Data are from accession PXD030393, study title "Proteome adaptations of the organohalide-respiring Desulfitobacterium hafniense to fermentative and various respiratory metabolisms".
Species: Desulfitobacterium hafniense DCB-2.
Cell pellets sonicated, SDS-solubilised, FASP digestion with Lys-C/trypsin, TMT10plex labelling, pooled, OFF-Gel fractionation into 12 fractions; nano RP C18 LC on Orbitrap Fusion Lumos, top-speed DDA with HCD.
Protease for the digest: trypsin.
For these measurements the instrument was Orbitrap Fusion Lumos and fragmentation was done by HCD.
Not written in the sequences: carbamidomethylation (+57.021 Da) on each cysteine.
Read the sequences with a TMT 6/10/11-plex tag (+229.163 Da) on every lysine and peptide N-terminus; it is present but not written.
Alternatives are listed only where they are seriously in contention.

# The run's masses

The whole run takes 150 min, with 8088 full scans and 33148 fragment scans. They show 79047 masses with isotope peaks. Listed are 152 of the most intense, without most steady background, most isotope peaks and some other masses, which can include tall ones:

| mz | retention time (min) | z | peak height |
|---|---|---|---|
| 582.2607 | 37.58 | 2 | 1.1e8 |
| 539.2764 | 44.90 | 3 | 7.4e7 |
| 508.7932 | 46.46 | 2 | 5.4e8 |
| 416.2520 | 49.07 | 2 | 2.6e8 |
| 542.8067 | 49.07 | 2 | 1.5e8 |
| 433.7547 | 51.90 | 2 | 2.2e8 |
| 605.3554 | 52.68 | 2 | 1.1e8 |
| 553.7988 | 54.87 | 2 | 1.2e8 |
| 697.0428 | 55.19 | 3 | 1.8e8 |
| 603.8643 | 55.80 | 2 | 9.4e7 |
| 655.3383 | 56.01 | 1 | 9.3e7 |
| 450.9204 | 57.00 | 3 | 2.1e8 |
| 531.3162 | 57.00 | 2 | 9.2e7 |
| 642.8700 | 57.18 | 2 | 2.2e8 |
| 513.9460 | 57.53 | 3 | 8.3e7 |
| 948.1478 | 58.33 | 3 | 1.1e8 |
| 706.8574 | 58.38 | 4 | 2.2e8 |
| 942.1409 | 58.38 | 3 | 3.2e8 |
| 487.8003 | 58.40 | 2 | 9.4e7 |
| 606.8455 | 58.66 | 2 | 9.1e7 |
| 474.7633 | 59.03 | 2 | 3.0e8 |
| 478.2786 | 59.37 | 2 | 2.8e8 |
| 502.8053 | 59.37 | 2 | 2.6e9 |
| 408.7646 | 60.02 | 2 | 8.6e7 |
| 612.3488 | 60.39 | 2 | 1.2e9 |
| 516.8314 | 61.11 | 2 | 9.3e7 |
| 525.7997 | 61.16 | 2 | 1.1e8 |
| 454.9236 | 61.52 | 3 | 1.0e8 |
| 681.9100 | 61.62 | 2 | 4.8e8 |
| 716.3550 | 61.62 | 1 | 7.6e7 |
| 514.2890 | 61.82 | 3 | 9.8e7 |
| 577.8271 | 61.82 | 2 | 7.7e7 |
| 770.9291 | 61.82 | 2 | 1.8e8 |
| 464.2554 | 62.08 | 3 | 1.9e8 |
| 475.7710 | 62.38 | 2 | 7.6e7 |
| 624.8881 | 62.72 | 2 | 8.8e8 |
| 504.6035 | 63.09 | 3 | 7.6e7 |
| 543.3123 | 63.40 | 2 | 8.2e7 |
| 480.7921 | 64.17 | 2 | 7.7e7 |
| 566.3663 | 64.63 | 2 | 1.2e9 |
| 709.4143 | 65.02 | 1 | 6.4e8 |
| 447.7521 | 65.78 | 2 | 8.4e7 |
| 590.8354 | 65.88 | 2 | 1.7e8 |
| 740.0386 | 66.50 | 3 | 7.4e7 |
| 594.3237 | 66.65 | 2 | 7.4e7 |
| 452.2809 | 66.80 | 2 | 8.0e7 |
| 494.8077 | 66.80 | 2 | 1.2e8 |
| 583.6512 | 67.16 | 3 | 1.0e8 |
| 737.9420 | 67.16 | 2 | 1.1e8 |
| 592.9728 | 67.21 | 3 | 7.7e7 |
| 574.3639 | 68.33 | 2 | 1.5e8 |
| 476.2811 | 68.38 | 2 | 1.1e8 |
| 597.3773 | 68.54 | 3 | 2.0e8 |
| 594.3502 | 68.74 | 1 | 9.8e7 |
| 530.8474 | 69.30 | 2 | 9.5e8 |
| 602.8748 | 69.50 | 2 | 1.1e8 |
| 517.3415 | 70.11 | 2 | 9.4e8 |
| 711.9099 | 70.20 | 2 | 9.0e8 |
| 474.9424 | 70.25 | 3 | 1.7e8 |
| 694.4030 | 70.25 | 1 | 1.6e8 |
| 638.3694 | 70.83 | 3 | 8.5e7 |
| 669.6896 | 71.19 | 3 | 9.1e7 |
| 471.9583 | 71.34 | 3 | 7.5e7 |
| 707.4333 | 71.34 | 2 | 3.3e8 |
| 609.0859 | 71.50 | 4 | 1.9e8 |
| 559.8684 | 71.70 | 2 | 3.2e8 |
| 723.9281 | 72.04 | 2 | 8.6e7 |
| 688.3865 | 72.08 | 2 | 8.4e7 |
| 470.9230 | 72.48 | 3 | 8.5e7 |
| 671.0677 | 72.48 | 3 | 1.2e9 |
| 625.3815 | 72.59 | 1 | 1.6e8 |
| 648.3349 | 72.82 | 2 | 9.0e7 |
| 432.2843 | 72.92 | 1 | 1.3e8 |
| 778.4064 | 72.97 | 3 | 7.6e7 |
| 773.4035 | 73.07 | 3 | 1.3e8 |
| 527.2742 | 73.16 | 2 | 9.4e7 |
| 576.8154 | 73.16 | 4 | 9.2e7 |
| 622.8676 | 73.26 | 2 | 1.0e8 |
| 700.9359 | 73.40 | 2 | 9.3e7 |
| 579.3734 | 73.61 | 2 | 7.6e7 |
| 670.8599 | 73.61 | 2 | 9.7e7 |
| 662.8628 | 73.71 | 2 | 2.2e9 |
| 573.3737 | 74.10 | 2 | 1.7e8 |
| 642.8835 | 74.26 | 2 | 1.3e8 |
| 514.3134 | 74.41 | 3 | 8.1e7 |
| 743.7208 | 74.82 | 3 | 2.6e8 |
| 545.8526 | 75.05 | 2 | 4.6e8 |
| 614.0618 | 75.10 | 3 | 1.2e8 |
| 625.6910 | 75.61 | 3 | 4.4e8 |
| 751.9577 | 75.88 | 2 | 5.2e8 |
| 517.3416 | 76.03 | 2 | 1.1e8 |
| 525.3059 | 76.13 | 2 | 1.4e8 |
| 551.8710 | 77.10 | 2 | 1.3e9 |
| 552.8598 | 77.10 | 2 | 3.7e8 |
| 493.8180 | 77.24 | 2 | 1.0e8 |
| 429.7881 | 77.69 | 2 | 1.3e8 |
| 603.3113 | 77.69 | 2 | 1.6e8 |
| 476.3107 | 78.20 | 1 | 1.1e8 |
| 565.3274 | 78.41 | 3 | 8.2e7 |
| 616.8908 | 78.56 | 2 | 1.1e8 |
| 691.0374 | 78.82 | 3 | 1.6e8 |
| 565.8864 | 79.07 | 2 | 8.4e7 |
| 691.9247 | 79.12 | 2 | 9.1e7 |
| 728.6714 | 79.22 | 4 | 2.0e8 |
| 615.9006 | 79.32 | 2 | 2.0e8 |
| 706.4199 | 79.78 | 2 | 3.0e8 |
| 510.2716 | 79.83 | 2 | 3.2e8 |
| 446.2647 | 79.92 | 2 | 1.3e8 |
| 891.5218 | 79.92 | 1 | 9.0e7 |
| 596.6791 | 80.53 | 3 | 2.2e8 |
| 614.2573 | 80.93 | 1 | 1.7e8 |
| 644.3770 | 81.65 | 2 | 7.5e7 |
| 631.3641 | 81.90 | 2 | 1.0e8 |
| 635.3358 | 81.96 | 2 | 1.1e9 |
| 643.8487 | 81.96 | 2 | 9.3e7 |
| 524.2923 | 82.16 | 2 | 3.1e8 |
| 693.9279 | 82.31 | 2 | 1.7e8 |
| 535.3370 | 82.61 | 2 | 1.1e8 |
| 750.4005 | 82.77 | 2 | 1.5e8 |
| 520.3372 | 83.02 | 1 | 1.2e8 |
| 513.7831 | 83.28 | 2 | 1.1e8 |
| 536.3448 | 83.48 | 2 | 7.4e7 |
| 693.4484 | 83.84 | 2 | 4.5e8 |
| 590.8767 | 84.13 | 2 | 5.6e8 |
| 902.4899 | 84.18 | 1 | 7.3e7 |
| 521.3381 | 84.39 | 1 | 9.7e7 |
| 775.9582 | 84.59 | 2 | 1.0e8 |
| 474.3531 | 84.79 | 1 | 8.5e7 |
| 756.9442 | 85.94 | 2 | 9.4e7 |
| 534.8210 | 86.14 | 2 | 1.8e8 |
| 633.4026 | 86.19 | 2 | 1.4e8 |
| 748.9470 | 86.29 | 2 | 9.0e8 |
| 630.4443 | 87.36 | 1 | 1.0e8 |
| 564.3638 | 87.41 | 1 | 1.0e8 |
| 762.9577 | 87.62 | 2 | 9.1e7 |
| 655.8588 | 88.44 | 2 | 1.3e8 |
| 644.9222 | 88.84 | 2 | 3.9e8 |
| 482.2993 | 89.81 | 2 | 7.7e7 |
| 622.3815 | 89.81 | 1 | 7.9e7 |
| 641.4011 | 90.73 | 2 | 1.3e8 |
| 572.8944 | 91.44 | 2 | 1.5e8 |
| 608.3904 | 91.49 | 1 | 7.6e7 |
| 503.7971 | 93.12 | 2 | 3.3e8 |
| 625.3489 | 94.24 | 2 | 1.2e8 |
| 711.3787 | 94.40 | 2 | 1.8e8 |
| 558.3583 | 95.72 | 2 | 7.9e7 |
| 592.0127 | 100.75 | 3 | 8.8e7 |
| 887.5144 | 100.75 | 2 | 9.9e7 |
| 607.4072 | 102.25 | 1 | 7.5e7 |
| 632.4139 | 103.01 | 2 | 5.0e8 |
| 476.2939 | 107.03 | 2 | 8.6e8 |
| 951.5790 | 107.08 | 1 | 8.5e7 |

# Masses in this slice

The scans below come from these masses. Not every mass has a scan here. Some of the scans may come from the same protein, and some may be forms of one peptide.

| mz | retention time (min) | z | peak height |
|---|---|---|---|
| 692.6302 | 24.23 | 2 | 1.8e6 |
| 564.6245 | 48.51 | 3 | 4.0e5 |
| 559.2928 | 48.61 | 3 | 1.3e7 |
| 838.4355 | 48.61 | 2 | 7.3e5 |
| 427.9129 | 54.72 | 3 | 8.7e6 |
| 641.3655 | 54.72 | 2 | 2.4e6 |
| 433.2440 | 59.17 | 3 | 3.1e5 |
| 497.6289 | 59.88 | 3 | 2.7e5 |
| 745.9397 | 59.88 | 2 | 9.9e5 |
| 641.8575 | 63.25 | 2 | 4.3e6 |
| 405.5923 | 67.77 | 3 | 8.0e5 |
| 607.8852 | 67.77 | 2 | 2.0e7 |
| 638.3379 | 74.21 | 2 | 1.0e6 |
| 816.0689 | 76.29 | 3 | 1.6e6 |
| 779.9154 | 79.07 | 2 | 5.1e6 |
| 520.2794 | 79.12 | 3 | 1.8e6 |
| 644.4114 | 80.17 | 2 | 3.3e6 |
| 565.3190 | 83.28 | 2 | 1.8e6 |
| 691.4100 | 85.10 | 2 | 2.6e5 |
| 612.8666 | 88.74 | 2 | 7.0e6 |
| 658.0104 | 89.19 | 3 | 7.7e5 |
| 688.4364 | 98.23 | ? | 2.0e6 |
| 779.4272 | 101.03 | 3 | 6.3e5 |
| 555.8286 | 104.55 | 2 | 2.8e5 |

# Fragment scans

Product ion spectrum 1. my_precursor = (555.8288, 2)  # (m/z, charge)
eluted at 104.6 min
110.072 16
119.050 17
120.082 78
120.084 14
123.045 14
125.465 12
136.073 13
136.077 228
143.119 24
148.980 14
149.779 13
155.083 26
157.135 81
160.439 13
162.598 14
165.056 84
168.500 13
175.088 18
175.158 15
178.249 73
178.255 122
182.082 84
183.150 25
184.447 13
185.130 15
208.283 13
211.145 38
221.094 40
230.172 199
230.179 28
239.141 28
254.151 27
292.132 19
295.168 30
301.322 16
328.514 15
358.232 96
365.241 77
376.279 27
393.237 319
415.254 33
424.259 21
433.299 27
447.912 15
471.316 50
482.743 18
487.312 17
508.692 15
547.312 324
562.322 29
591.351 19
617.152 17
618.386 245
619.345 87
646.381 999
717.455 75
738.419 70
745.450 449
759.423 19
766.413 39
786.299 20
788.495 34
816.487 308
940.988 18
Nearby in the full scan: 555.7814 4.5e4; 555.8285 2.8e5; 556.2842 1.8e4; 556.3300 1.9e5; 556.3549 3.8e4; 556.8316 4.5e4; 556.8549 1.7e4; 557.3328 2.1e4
Peptide: YPGVVAIY
Certainty: very high
Other candidates: nothing close
Peak identities:
* 136.08 = Imm-Y
* 155.08 = internal-PG
* 157.14 = internal-AI-CO
* 182.08 = y1
* 185.13 = internal-AI
* 230.17 = intact tag
* 254.15 = internal-PGV
* 295.17 = y2
* 365.24 = a1
* 393.24 = b1
* 424.26 = internal-PGVVA
* 547.31 = b3
* 618.39 = a4
* 646.38 = b4
* 717.46 = a5
* 745.45 = b5
* 788.50 = a6
* 816.49 = b6

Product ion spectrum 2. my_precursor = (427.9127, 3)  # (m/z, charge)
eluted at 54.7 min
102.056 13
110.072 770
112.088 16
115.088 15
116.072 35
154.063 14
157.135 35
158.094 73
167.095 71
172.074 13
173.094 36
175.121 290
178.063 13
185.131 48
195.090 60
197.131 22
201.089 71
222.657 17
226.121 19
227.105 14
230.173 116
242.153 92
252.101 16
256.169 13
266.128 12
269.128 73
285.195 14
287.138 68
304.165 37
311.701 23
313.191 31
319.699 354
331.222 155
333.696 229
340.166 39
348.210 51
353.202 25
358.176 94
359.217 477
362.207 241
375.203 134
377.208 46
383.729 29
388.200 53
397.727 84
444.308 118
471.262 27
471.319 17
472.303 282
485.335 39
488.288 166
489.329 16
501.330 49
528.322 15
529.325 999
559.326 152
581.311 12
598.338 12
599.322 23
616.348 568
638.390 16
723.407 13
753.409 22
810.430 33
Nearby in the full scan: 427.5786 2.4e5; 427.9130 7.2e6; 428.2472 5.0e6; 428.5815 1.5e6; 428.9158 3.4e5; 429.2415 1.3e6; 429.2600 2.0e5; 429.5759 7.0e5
Peptide: EIGHGALAER
Certainty: very high
Other candidates: nothing close
Peak identities:
* 102.06 = Imm-E
* 110.07 = Imm-H
* 112.09 = Imm-R-NH3
* 157.14 = internal-AL-CO
* 158.09 = y1-NH3
* 167.10 = internal-GH-CO
* 173.09 = internal-AE-CO
* 175.12 = y1
* 185.13 = internal-AL
* 195.09 = internal-GH
* 201.09 = internal-AE
* 230.17 = intact tag
* 242.15 = internal-GAL
* 256.17 = internal-ALA
* 266.13 = internal-HGA
* 287.14 = y2-NH3
* 304.17 = y2
* 313.19 = internal-GALA
* 331.22 = a1
* 333.70 = b4^2
* 353.20 = b5-H2O^2
* 358.18 = y3-NH3
* 359.22 = b1
* 362.21 = b5^2
* 375.20 = y3
* 377.21 = y7^2
* 397.73 = b6^2
* 444.31 = a2
* 471.26 = y4-NH3
* 472.30 = b2
* 488.29 = y4
* 501.33 = a3
* 529.33 = b3
* 559.33 = y5
* 598.34 = y6-H2O
* 599.32 = y6-NH3
* 616.35 = y6
* 723.41 = b5
* 753.41 = y7
* 810.43 = y8

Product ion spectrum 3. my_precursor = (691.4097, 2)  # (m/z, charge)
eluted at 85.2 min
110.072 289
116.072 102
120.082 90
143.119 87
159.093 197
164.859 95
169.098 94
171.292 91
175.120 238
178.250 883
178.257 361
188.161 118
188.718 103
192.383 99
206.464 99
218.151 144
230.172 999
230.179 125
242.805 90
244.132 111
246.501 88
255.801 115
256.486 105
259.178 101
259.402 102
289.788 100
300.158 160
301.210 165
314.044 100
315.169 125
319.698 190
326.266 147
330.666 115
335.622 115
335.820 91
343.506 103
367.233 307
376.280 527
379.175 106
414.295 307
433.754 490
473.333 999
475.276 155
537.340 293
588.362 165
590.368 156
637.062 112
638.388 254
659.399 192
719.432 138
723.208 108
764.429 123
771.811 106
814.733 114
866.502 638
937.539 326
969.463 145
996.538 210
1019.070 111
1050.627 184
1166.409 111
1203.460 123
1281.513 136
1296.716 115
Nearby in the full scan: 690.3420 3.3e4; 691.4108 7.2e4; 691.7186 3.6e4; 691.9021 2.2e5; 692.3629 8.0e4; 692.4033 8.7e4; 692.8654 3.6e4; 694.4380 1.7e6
Peptide: HLGWADPK
Certainty: moderate
Other candidates: nothing close
Peak identities:
* 110.07 = Imm-H
* 159.09 = Imm-W
* 230.17 = intact tag
* 367.23 = b1
* 376.28 = y1
* 473.33 = y2
* 537.34 = b3
* 588.36 = y3
* 659.40 = y4

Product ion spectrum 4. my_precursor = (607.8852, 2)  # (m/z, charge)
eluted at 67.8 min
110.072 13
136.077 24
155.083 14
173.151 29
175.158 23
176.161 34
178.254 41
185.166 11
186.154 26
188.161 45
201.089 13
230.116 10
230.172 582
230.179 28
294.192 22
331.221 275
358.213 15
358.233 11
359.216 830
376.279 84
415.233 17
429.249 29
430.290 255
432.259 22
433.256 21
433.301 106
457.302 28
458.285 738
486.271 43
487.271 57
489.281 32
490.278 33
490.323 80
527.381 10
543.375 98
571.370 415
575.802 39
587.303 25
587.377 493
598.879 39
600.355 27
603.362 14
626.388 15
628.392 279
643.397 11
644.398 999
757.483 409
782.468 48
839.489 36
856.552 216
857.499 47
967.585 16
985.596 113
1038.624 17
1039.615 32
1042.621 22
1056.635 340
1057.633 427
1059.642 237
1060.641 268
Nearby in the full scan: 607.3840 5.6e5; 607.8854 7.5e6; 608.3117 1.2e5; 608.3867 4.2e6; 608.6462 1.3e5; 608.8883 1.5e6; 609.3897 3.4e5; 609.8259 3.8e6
Peptide: EVIGPGGK
Certainty: very high
Other candidates: nothing close
Peak identities:
* 155.08 = internal-GP
* 230.17 = intact tag
* 294.19 = y4^2
* 331.22 = a1
* 359.22 = b1
* 376.28 = y1
* 430.29 = a2
* 433.30 = y2
* 458.29 = b2
* 490.32 = y3
* 543.38 = a3
* 571.37 = b3
* 587.38 = y4
* 598.88 = parent-H2O^2
* 628.39 = b4
* 644.40 = y5
* 757.48 = y6
* 782.47 = b6
* 839.49 = b7
* 856.55 = y7

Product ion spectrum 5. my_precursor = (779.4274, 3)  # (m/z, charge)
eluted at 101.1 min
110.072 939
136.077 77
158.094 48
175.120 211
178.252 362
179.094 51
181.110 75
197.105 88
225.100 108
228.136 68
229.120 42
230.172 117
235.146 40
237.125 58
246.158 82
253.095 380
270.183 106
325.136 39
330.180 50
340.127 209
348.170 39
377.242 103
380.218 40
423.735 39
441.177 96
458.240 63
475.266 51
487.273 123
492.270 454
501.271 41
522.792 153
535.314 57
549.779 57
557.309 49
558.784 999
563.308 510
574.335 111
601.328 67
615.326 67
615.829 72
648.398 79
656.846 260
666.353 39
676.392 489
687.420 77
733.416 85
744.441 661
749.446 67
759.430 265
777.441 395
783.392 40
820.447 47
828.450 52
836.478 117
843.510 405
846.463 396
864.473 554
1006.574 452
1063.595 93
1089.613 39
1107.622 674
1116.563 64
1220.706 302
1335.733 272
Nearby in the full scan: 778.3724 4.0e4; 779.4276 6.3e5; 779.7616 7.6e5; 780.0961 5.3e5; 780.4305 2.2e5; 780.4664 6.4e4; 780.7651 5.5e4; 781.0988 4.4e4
Peptide: FDALTSHDITYVGIVQTAR
Certainty: very high
Other candidates: nothing close
Peak identities:
* 110.07 = Imm-H
* 136.08 = Imm-Y
* 158.09 = y1-NH3
* 175.12 = y1
* 197.11 = internal-SH-CO
* 225.10 = internal-SH
* 228.14 = internal-VQ
* 229.12 = internal-DI
* 230.17 = intact tag
* 246.16 = y2
* 253.10 = internal-HD
* 270.18 = internal-VGI
* 330.18 = y3-NH3
* 340.13 = internal-SHD
* 377.24 = b1
* 441.18 = internal-TSHD
* 458.24 = y4-NH3
* 475.27 = y4
* 492.27 = b2
* 501.27 = b7^2
* 535.31 = a3
* 549.78 = b8-H2O^2
* 557.31 = y5-NH3
* 558.78 = b8^2
* 563.31 = b3
* 574.34 = y5
* 615.33 = b9^2
* 615.83 = b9^2+i
* 648.40 = a4
* 656.85 = b10-H2O^2
* 676.39 = b4
* 687.42 = y6
* 744.44 = y7
* 749.45 = a5
* 759.43 = b5-H2O
* 777.44 = b5
* 836.48 = a6
* 843.51 = y8
* 846.46 = b6-H2O
* 864.47 = b6
* 1006.57 = y9
* 1089.61 = y10-H2O
* 1107.62 = y10
* 1116.56 = b8
* 1220.71 = y11
* 1335.73 = y12

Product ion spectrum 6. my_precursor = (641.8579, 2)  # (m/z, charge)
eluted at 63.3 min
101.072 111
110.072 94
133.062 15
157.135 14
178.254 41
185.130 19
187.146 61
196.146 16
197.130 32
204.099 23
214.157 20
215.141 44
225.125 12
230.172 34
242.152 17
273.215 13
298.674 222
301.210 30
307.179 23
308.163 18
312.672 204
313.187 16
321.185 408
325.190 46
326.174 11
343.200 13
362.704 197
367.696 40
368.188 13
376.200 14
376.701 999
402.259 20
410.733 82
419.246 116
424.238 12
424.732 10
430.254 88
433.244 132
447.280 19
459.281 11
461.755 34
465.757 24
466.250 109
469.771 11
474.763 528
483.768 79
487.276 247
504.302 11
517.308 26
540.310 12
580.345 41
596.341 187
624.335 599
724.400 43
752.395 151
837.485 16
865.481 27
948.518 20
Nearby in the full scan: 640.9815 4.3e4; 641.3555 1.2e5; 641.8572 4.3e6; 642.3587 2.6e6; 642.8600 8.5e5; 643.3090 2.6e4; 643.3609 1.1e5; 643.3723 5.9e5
Peptide: AEGHQITIAGG
Certainty: very high
Other candidates: nothing close
Peak identities:
* 101.07 = Imm-Q
* 110.07 = Imm-H
* 133.06 = y2
* 157.14 = internal-IA-CO
* 185.13 = internal-IA
* 187.15 = internal-IT-CO
* 197.13 = internal-IT-H2O
* 204.10 = y3
* 214.16 = internal-QI-CO
* 215.14 = internal-IT
* 230.17 = intact tag
* 242.15 = internal-QI
* 273.22 = a1
* 301.21 = b1
* 325.19 = internal-QIT-H2O
* 343.20 = internal-QIT
* 367.70 = b5-H2O^2
* 368.19 = b5-NH3^2
* 376.70 = b5^2
* 402.26 = a2
* 424.24 = b6-H2O^2
* 424.73 = b6-NH3^2
* 430.25 = b2
* 433.24 = b6^2
* 459.28 = a3
* 474.76 = b7-H2O^2
* 483.77 = b7^2
* 487.28 = b3
* 540.31 = b8^2
* 596.34 = a4
* 624.34 = b4
* 724.40 = a5
* 752.40 = b5
* 837.49 = a6
* 865.48 = b6
* 948.52 = b7-H2O

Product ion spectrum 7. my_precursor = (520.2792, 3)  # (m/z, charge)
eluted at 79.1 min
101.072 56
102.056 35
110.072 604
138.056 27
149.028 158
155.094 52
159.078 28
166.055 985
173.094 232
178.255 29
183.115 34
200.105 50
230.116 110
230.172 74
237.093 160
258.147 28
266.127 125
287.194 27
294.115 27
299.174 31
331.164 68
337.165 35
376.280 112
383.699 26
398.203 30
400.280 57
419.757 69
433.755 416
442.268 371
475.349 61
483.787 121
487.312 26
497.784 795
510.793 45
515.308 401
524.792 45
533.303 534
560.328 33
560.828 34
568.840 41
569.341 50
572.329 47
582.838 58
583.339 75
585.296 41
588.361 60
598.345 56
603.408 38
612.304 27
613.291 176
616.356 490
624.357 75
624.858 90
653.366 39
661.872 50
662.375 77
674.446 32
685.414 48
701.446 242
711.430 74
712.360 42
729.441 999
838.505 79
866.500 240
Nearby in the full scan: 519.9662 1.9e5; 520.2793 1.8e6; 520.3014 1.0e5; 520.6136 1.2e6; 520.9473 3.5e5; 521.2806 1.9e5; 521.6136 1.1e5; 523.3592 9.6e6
Peptide: GLDTLHQAVTGAM(+15.99)
Certainty: very high
Other candidates: nothing close
Peak identities:
* 101.07 = Imm-Q
* 102.06 = y1-CH4SO
* 110.07 = Imm-H
* 159.08 = internal-TG
* 166.06 = y1
* 173.09 = y2-CH4SO
* 200.11 = internal-QA
* 230.12 = y3-CH4SO
* 230.17 = intact tag
* 237.09 = y2
* 258.15 = internal-VTG
* 266.13 = internal-HQ
* 287.19 = b1
* 294.12 = y3
* 299.17 = internal-QAV
* 331.16 = y4-CH4SO
* 337.17 = internal-HQA
* 400.28 = b2
* 433.76 = b6^2
* 487.31 = a3
* 497.78 = b7^2
* 515.31 = b3
* 524.79 = b8-NH3^2
* 533.30 = b8^2
* 582.84 = b9^2
* 583.34 = b9^2+i
* 588.36 = a4
* 598.35 = b4-H2O
* 616.36 = b4
* 624.36 = b10-H2O^2
* 624.86 = b10-H2O^2+i
* 653.37 = b11-NH3^2
* 661.87 = b11^2
* 662.38 = b11^2+i
* 701.45 = a5
* 711.43 = b5-H2O
* 729.44 = b5
* 838.51 = a6
* 866.50 = b6

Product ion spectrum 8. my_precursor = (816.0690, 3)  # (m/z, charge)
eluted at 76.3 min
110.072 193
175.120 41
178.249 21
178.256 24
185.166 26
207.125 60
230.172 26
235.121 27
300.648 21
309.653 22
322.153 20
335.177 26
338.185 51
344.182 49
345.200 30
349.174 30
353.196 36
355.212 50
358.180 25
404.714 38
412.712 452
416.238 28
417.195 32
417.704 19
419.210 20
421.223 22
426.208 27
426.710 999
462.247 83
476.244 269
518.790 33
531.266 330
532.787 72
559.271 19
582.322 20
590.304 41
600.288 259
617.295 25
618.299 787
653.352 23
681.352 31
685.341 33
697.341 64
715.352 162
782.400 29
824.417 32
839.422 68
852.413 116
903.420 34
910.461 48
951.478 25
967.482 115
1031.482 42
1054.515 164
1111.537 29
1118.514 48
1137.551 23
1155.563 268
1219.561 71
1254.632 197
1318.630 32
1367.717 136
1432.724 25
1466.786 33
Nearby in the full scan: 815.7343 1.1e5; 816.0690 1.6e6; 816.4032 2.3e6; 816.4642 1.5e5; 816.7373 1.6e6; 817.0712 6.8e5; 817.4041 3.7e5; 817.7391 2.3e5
Peptide: DADSPHVIVTSGAGTWGM(+15.99)PM(+15.99)R
Certainty: very high
Other candidates: nothing close
Peak identities:
* 110.07 = Imm-H
* 175.12 = y1
* 207.13 = internal-PH-CO
* 230.17 = intact tag
* 235.12 = internal-PH
* 322.15 = y2
* 345.20 = b1
* 355.21 = y3-CH4SO
* 416.24 = b2
* 417.70 = b6-H2O^2
* 419.21 = y3
* 421.22 = internal-SPHV
* 426.71 = b6^2
* 476.24 = b7^2
* 531.27 = b3
* 532.79 = b8^2
* 559.27 = y5-CH4SO
* 582.32 = b9^2
* 590.30 = a4
* 600.29 = b4-H2O
* 618.30 = b4
* 697.34 = b5-H2O
* 715.35 = b5
* 824.42 = a6
* 852.41 = b6
* 903.42 = y8-CH4SO
* 951.48 = b7
* 1031.48 = y10-CH4SO
* 1118.51 = y11-CH4SO
* 1219.56 = y12-CH4SO
* 1318.63 = y13-CH4SO

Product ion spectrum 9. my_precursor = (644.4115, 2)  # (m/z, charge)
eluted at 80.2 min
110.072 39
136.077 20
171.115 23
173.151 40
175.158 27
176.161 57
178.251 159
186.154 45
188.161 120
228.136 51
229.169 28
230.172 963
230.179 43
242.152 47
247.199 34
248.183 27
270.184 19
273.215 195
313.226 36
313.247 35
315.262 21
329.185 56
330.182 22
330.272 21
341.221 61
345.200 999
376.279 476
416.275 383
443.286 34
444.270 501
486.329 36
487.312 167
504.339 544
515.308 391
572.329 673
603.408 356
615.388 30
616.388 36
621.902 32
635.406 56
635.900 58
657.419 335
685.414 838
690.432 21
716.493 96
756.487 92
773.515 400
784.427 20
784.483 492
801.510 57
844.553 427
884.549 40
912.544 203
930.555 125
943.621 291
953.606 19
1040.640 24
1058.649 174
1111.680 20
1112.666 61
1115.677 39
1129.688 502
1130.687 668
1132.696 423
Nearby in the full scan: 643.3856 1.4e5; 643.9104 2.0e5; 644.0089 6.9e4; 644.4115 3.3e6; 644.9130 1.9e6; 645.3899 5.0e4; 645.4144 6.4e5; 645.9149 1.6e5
Peptide: DVAGLVQK
Certainty: very high
Other candidates: nothing close
Peak identities:
* 171.12 = internal-VA
* 228.14 = internal-VQ
* 230.17 = intact tag
* 242.15 = internal-AGL
* 270.18 = internal-GLV
* 341.22 = internal-LVQ
* 345.20 = b1
* 376.28 = y1
* 416.28 = a2
* 444.27 = b2
* 486.33 = y2-H2O
* 487.31 = a3
* 504.34 = y2
* 515.31 = b3
* 572.33 = b4
* 603.41 = y3
* 635.41 = parent-H2O^2
* 635.90 = parent-NH3^2
* 657.42 = a5
* 685.41 = b5
* 716.49 = y4
* 756.49 = y5-NH3
* 773.52 = y5
* 784.48 = b6
* 844.55 = y6
* 884.55 = a7
* 912.54 = b7
* 943.62 = y7

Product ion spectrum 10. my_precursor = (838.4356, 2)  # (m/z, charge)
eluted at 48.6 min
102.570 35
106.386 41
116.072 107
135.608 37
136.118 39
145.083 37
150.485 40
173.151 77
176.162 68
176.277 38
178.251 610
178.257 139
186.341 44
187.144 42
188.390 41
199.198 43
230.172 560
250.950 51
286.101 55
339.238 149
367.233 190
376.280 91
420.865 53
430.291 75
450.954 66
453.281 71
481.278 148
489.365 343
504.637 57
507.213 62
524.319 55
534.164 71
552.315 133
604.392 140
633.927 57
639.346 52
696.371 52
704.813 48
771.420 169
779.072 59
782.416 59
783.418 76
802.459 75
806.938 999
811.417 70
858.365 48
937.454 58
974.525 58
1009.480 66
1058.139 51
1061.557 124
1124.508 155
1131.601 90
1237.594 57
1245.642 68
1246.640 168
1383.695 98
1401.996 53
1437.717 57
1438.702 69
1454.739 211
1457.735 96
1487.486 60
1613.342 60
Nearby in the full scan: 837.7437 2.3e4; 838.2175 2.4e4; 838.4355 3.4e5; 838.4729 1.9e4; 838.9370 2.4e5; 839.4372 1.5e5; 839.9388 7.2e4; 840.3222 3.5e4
Peptide: HNASGNM(+15.99)DDLK
Certainty: very high
Other candidates: nothing close
Peak identities:
* 230.17 = intact tag
* 339.24 = a1
* 367.23 = b1
* 376.28 = y1
* 453.28 = a2
* 481.28 = b2
* 489.37 = y2
* 524.32 = a3
* 552.32 = b3
* 604.39 = y3
* 639.35 = b4
* 696.37 = b5
* 802.46 = y5-CH4SO
* 1131.60 = y9-CH4SO
* 1245.64 = y10-CH4SO

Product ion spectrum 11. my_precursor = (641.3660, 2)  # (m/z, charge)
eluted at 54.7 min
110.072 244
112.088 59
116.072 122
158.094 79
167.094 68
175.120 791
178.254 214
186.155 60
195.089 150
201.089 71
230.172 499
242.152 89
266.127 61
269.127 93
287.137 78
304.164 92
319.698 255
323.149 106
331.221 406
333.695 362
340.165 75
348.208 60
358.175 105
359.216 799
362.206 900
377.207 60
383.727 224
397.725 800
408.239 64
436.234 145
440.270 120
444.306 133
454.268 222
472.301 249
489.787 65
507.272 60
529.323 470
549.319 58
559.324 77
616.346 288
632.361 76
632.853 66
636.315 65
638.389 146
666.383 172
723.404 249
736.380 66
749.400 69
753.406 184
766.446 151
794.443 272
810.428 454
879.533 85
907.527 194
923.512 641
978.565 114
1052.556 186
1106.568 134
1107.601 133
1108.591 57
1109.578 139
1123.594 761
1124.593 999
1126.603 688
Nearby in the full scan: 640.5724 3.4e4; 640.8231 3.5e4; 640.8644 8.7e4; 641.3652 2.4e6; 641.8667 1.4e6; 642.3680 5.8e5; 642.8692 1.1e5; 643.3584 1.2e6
The same neutral mass as scan 2, in a different charge state and at about the same time. Recurring here: scan 2's b6^2, y1, y2, y5, y6, y7, y7^2 and y8.
Peptide: EIGHGALAER
Certainty: very high
Other candidates: nothing close
Peak identities:
* 110.07 = Imm-H
* 112.09 = Imm-R-NH3
* 158.09 = y1-NH3
* 167.09 = internal-GH-CO
* 175.12 = y1
* 195.09 = internal-GH
* 201.09 = internal-AE
* 230.17 = intact tag
* 242.15 = internal-GAL
* 266.13 = internal-HGA
* 287.14 = y2-NH3
* 304.16 = y2
* 323.15 = internal-GHGA
* 331.22 = a1
* 358.18 = y3-NH3
* 359.22 = b1
* 362.21 = b5^2
* 377.21 = y7^2
* 397.73 = b6^2
* 444.31 = a2
* 454.27 = b7^2
* 472.30 = b2
* 489.79 = b8^2
* 529.32 = b3
* 559.32 = y5
* 616.35 = y6
* 632.36 = parent-H2O^2
* 632.85 = parent-NH3^2
* 638.39 = a4
* 666.38 = b4
* 723.40 = b5
* 736.38 = y7-NH3
* 753.41 = y7
* 766.45 = a6
* 794.44 = b6
* 810.43 = y8
* 879.53 = a7
* 907.53 = b7
* 923.51 = y9
* 978.57 = b8
* 1107.60 = b9

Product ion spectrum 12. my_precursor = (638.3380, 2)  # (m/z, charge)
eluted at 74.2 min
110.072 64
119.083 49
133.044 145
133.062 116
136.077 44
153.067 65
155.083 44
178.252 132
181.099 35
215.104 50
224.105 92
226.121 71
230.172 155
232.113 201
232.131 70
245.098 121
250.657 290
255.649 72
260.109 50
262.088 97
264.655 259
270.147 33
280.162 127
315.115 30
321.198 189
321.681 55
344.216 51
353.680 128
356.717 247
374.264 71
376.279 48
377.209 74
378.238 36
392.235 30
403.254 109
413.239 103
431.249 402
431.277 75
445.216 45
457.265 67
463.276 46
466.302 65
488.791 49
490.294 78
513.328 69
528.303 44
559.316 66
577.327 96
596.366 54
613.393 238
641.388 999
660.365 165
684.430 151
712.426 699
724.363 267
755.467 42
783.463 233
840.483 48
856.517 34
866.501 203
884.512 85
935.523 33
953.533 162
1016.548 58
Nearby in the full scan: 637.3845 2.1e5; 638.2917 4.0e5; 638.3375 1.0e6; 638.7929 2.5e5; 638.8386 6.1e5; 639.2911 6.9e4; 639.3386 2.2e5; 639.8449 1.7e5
Peptide: GGSPLAATCVN
Certainty: very high
Other candidates: nothing close
Peak identities:
* 133.04 = Imm-C(cam)
* 133.06 = y1
* 215.10 = y2-NH3
* 230.17 = intact tag
* 232.13 = y2
* 344.22 = b2
* 403.25 = a3
* 413.24 = b3-H2O
* 431.25 = b3
* 528.30 = b4
* 613.39 = a5
* 641.39 = b5
* 684.43 = a6
* 712.43 = b6
* 755.47 = a7
* 783.46 = b7
* 856.52 = a8
* 866.50 = b8-H2O
* 884.51 = b8

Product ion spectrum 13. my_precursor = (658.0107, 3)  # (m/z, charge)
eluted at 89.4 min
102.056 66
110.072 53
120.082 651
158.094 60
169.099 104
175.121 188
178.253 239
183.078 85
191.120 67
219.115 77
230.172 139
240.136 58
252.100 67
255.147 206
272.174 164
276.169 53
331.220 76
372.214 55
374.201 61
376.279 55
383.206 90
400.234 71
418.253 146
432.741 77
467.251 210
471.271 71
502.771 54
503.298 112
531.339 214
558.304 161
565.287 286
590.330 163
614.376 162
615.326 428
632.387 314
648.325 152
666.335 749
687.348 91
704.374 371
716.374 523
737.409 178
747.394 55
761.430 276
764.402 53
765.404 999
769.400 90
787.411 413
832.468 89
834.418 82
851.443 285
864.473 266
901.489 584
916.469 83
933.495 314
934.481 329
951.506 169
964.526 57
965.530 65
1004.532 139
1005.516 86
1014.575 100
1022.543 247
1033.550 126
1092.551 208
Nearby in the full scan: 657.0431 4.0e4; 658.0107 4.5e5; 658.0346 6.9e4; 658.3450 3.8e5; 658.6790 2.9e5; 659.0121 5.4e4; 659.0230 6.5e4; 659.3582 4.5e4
Peptide: unknown

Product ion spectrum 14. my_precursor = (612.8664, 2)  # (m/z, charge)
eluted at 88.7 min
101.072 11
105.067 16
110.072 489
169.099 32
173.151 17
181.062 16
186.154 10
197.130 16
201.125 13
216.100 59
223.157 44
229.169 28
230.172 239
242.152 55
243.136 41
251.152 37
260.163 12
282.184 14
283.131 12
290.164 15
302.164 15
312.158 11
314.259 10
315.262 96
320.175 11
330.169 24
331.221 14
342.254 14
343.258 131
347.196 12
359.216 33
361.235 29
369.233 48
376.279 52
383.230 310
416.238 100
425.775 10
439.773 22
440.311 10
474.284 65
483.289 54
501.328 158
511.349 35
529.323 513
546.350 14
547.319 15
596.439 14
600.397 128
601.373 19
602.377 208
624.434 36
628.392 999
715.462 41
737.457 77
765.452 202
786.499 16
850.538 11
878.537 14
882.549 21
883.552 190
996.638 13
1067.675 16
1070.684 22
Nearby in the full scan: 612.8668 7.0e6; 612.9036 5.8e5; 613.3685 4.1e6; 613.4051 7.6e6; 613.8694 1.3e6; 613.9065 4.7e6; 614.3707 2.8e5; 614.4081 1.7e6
Peptide: EGLVHISQL
Certainty: very high
Other candidates: nothing close
Peak identities:
* 101.07 = Imm-Q
* 110.07 = Imm-H
* 201.13 = internal-IS
* 216.10 = internal-SQ
* 223.16 = internal-HI-CO
* 230.17 = intact tag
* 242.15 = y2-H2O
* 243.14 = y2-NH3
* 251.15 = internal-HI
* 260.16 = y2
* 330.17 = y3-NH3
* 331.22 = a1
* 347.20 = y3
* 359.22 = b1
* 383.23 = b5^2
* 416.24 = b2
* 439.77 = b6^2
* 474.28 = b7-H2O^2
* 483.29 = b7^2
* 501.33 = a3
* 529.32 = b3
* 547.32 = b8^2
* 600.40 = a4
* 628.39 = b4
* 737.46 = a5
* 765.45 = b5
* 850.54 = a6
* 878.54 = b6

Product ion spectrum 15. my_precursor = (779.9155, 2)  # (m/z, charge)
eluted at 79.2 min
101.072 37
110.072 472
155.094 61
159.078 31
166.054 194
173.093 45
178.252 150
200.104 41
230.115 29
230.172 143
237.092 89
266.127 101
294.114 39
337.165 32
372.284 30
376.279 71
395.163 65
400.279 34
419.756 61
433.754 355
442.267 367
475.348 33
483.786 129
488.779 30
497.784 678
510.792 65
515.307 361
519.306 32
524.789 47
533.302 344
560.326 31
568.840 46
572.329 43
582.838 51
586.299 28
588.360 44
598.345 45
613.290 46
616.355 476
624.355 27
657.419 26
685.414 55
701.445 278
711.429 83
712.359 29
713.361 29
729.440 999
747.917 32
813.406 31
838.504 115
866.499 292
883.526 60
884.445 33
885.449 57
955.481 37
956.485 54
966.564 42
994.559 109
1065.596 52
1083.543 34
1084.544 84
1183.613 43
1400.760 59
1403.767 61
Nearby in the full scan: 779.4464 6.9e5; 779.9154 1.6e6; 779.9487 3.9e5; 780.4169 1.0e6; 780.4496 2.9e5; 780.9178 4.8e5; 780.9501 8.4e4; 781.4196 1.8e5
The same neutral mass as scan 7, in a different charge state and at about the same time. Recurring here: that scan's b6, b6^2, b7^2, b8^2, b9^2, y1, y2 and y3.
Peptide: GLDTLHQAVTGAM(+15.99)
Certainty: very high
Other candidates: nothing close
Peak identities:
* 101.07 = Imm-Q
* 110.07 = Imm-H
* 159.08 = internal-TG
* 166.05 = y1
* 173.09 = y2-CH4SO
* 200.10 = internal-QA
* 230.12 = y3-CH4SO
* 230.17 = intact tag
* 237.09 = y2
* 266.13 = internal-HQ
* 294.11 = y3
* 337.17 = internal-HQA
* 372.28 = a2
* 395.16 = y4
* 400.28 = b2
* 433.75 = b6^2
* 488.78 = b7-H2O^2
* 497.78 = b7^2
* 515.31 = b3
* 524.79 = b8-NH3^2
* 533.30 = b8^2
* 582.84 = b9^2
* 588.36 = a4
* 598.35 = b4-H2O
* 616.36 = b4
* 624.36 = b10-H2O^2
* 701.45 = a5
* 711.43 = b5-H2O
* 729.44 = b5
* 747.92 = parent-CH4SO^2
* 838.50 = a6
* 866.50 = b6
* 966.56 = a7
* 994.56 = b7
* 1065.60 = b8

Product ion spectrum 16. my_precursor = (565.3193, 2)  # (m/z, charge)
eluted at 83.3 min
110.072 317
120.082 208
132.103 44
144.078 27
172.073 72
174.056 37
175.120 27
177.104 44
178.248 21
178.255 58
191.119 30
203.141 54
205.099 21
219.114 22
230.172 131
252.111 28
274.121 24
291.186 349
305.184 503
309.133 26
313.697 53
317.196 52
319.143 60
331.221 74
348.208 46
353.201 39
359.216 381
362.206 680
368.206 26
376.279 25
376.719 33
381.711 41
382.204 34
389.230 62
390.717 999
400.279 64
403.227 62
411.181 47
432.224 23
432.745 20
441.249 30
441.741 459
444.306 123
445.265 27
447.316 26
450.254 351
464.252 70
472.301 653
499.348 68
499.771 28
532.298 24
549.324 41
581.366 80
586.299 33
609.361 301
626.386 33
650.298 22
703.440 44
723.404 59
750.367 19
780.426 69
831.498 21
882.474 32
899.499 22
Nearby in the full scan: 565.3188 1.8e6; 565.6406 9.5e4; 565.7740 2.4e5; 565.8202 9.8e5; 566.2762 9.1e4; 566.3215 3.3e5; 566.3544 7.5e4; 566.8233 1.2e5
Peptide: EIHNGFAL
Certainty: very high
Other candidates: nothing close
Peak identities:
* 110.07 = Imm-H
* 120.08 = Imm-F
* 132.10 = y1
* 144.08 = internal-NG-CO
* 172.07 = internal-NG
* 177.10 = internal-GF-CO
* 191.12 = internal-FA-CO
* 203.14 = y2
* 205.10 = internal-GF
* 219.11 = internal-FA
* 230.17 = intact tag
* 252.11 = internal-HN
* 309.13 = internal-HNG
* 319.14 = internal-NGF
* 331.22 = a1
* 353.20 = b4-H2O^2
* 359.22 = b1
* 362.21 = b4^2
* 381.71 = b5-H2O^2
* 382.20 = b5-NH3^2
* 390.72 = b5^2
* 444.31 = a2
* 464.25 = b6^2
* 472.30 = b2
* 499.77 = b7^2
* 581.37 = a3
* 609.36 = b3
* 723.40 = b4
* 780.43 = b5

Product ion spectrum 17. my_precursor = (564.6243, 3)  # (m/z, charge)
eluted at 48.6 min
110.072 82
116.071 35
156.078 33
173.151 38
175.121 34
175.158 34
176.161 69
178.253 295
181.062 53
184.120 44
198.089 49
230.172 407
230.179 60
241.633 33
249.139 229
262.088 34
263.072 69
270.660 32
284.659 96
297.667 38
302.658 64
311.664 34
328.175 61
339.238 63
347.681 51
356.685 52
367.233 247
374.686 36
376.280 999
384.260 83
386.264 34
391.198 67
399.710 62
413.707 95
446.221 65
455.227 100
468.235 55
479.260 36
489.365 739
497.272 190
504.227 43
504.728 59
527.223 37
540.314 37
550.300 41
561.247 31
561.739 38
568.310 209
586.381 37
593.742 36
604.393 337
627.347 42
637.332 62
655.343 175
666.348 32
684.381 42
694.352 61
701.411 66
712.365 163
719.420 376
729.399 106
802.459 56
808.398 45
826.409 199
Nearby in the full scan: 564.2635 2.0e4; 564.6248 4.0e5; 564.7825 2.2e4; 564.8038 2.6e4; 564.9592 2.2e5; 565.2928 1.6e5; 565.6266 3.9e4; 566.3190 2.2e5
Peptide: unidentified

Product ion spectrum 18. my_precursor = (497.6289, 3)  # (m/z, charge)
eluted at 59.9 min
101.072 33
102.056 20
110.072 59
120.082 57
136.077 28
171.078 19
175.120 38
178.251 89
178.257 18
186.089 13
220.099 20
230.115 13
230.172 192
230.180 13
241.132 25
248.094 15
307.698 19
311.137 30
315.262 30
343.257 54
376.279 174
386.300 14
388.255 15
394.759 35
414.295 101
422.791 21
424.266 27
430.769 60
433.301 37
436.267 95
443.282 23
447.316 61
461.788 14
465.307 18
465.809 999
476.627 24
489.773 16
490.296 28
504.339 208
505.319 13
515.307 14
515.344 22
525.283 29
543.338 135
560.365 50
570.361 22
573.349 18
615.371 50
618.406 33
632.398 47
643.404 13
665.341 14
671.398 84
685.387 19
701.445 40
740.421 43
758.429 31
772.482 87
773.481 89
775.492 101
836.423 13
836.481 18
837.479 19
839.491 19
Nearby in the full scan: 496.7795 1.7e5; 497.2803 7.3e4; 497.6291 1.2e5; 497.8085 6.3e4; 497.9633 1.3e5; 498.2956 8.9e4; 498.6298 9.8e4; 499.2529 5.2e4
Peptide: LAEQSTQGAK
Certainty: very high
Other candidates: nothing close
Peak identities:
* 101.07 = Imm-Q
* 102.06 = Imm-E
* 230.17 = intact tag
* 315.26 = a1
* 343.26 = b1
* 376.28 = y1
* 386.30 = a2
* 414.30 = b2
* 447.32 = y2
* 504.34 = y3
* 515.34 = a3
* 543.34 = b3
* 615.37 = y4-NH3
* 632.40 = y4
* 643.40 = a4
* 671.40 = b4
* 740.42 = b5-H2O
* 758.43 = b5

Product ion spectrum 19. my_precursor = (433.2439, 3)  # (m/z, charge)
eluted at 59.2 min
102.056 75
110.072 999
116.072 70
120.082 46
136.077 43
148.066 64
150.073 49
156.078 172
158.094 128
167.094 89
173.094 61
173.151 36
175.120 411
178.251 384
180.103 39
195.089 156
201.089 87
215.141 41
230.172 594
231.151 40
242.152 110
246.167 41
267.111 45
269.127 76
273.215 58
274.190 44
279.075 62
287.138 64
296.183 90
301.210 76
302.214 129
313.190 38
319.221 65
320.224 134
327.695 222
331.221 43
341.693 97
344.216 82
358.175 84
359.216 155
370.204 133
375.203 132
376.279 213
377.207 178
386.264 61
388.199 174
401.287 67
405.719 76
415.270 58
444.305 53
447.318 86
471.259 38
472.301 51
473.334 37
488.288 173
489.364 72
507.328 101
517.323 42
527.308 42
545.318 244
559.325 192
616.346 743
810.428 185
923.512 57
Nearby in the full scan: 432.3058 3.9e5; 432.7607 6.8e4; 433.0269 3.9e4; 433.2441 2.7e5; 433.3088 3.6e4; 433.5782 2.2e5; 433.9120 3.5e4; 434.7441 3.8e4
Peptide: no reliable match

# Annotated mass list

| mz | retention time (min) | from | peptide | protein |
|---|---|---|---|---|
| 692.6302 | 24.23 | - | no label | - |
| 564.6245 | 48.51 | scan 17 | no label | - |
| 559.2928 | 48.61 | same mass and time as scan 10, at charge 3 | HNASGNM(+15.99)DDLK | Aconitate hydratase domain protein (B8FZW9) |
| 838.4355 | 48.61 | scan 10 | HNASGNM(+15.99)DDLK | Aconitate hydratase domain protein (B8FZW9) |
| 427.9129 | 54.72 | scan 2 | EIGHGALAER | pnp |
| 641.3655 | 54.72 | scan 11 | EIGHGALAER | pnp |
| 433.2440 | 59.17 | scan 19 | no label | - |
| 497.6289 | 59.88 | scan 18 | LAEQSTQGAK | Methyl-accepting chemotaxis sensory transducer (B8FVN3) |
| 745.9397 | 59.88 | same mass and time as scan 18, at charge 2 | LAEQSTQGAK | Methyl-accepting chemotaxis sensory transducer (B8FVN3) |
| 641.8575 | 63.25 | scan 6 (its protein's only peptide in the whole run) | AEGHQITIAGG | Amino acid-binding ACT domain protein (B8FWA1) (rests on one peptide) |
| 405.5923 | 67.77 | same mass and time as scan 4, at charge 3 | EVIGPGGK | pnp |
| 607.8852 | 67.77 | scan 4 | EVIGPGGK | pnp |
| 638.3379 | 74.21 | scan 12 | GGSPLAATCVN | Precorrin-8X methylmutase CbiC/CobH (B8G241) |
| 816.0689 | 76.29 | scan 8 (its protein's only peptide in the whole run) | DADSPHVIVTSGAGTWGM(+15.99)PM(+15.99)R | Metallophosphoesterase (B8G2P4) (rests on one peptide) |
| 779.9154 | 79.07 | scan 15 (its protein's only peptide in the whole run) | GLDTLHQAVTGAM(+15.99) | Ferredoxin (B8FSA7) (rests on one peptide) |
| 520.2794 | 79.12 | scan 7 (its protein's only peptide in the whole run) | GLDTLHQAVTGAM(+15.99) | Ferredoxin (B8FSA7) (rests on one peptide) |
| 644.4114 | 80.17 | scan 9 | DVAGLVQK | Methyl-accepting chemotaxis sensory transducer (B8FVN3) |
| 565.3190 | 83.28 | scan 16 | EIHNGFAL | Histone deacetylase superfamily (B8FWE7) |
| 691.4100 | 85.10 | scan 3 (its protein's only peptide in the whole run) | HLGWADPK (uncertain) | Glycosyltransferase 2-like domain-containing protein (B8FUW3), if the peptide is right (rests on one peptide) |
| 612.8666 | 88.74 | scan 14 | EGLVHISQL | pnp |
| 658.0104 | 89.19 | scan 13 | no label | - |
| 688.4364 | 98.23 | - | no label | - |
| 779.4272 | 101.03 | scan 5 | FDALTSHDITYVGIVQTAR | Aconitate hydratase domain protein (B8FZW9) |
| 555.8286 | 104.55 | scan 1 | YPGVVAIY | Aconitate hydratase domain protein (B8FZW9) |

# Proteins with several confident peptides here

- Scans 1, 5 and 10: 3 peptides of Aconitate hydratase domain protein (Dhaf_1133, B8FZW9). These scans cover residues 63-73, 76-94 and 200-207 of its 783 residues.
- Scans 2, 4, 11 and 14: 3 peptides of Polyribonucleotide nucleotidyltransferase (pnp, B8FR00). These scans cover residues 405-414, 572-579 and 657-665 of its 723 residues.
- Scans 9 and 18: 2 peptides of Methyl-accepting chemotaxis sensory transducer (Dhaf_4430, B8FVN3). These scans cover residues 377-394 of its 641 residues.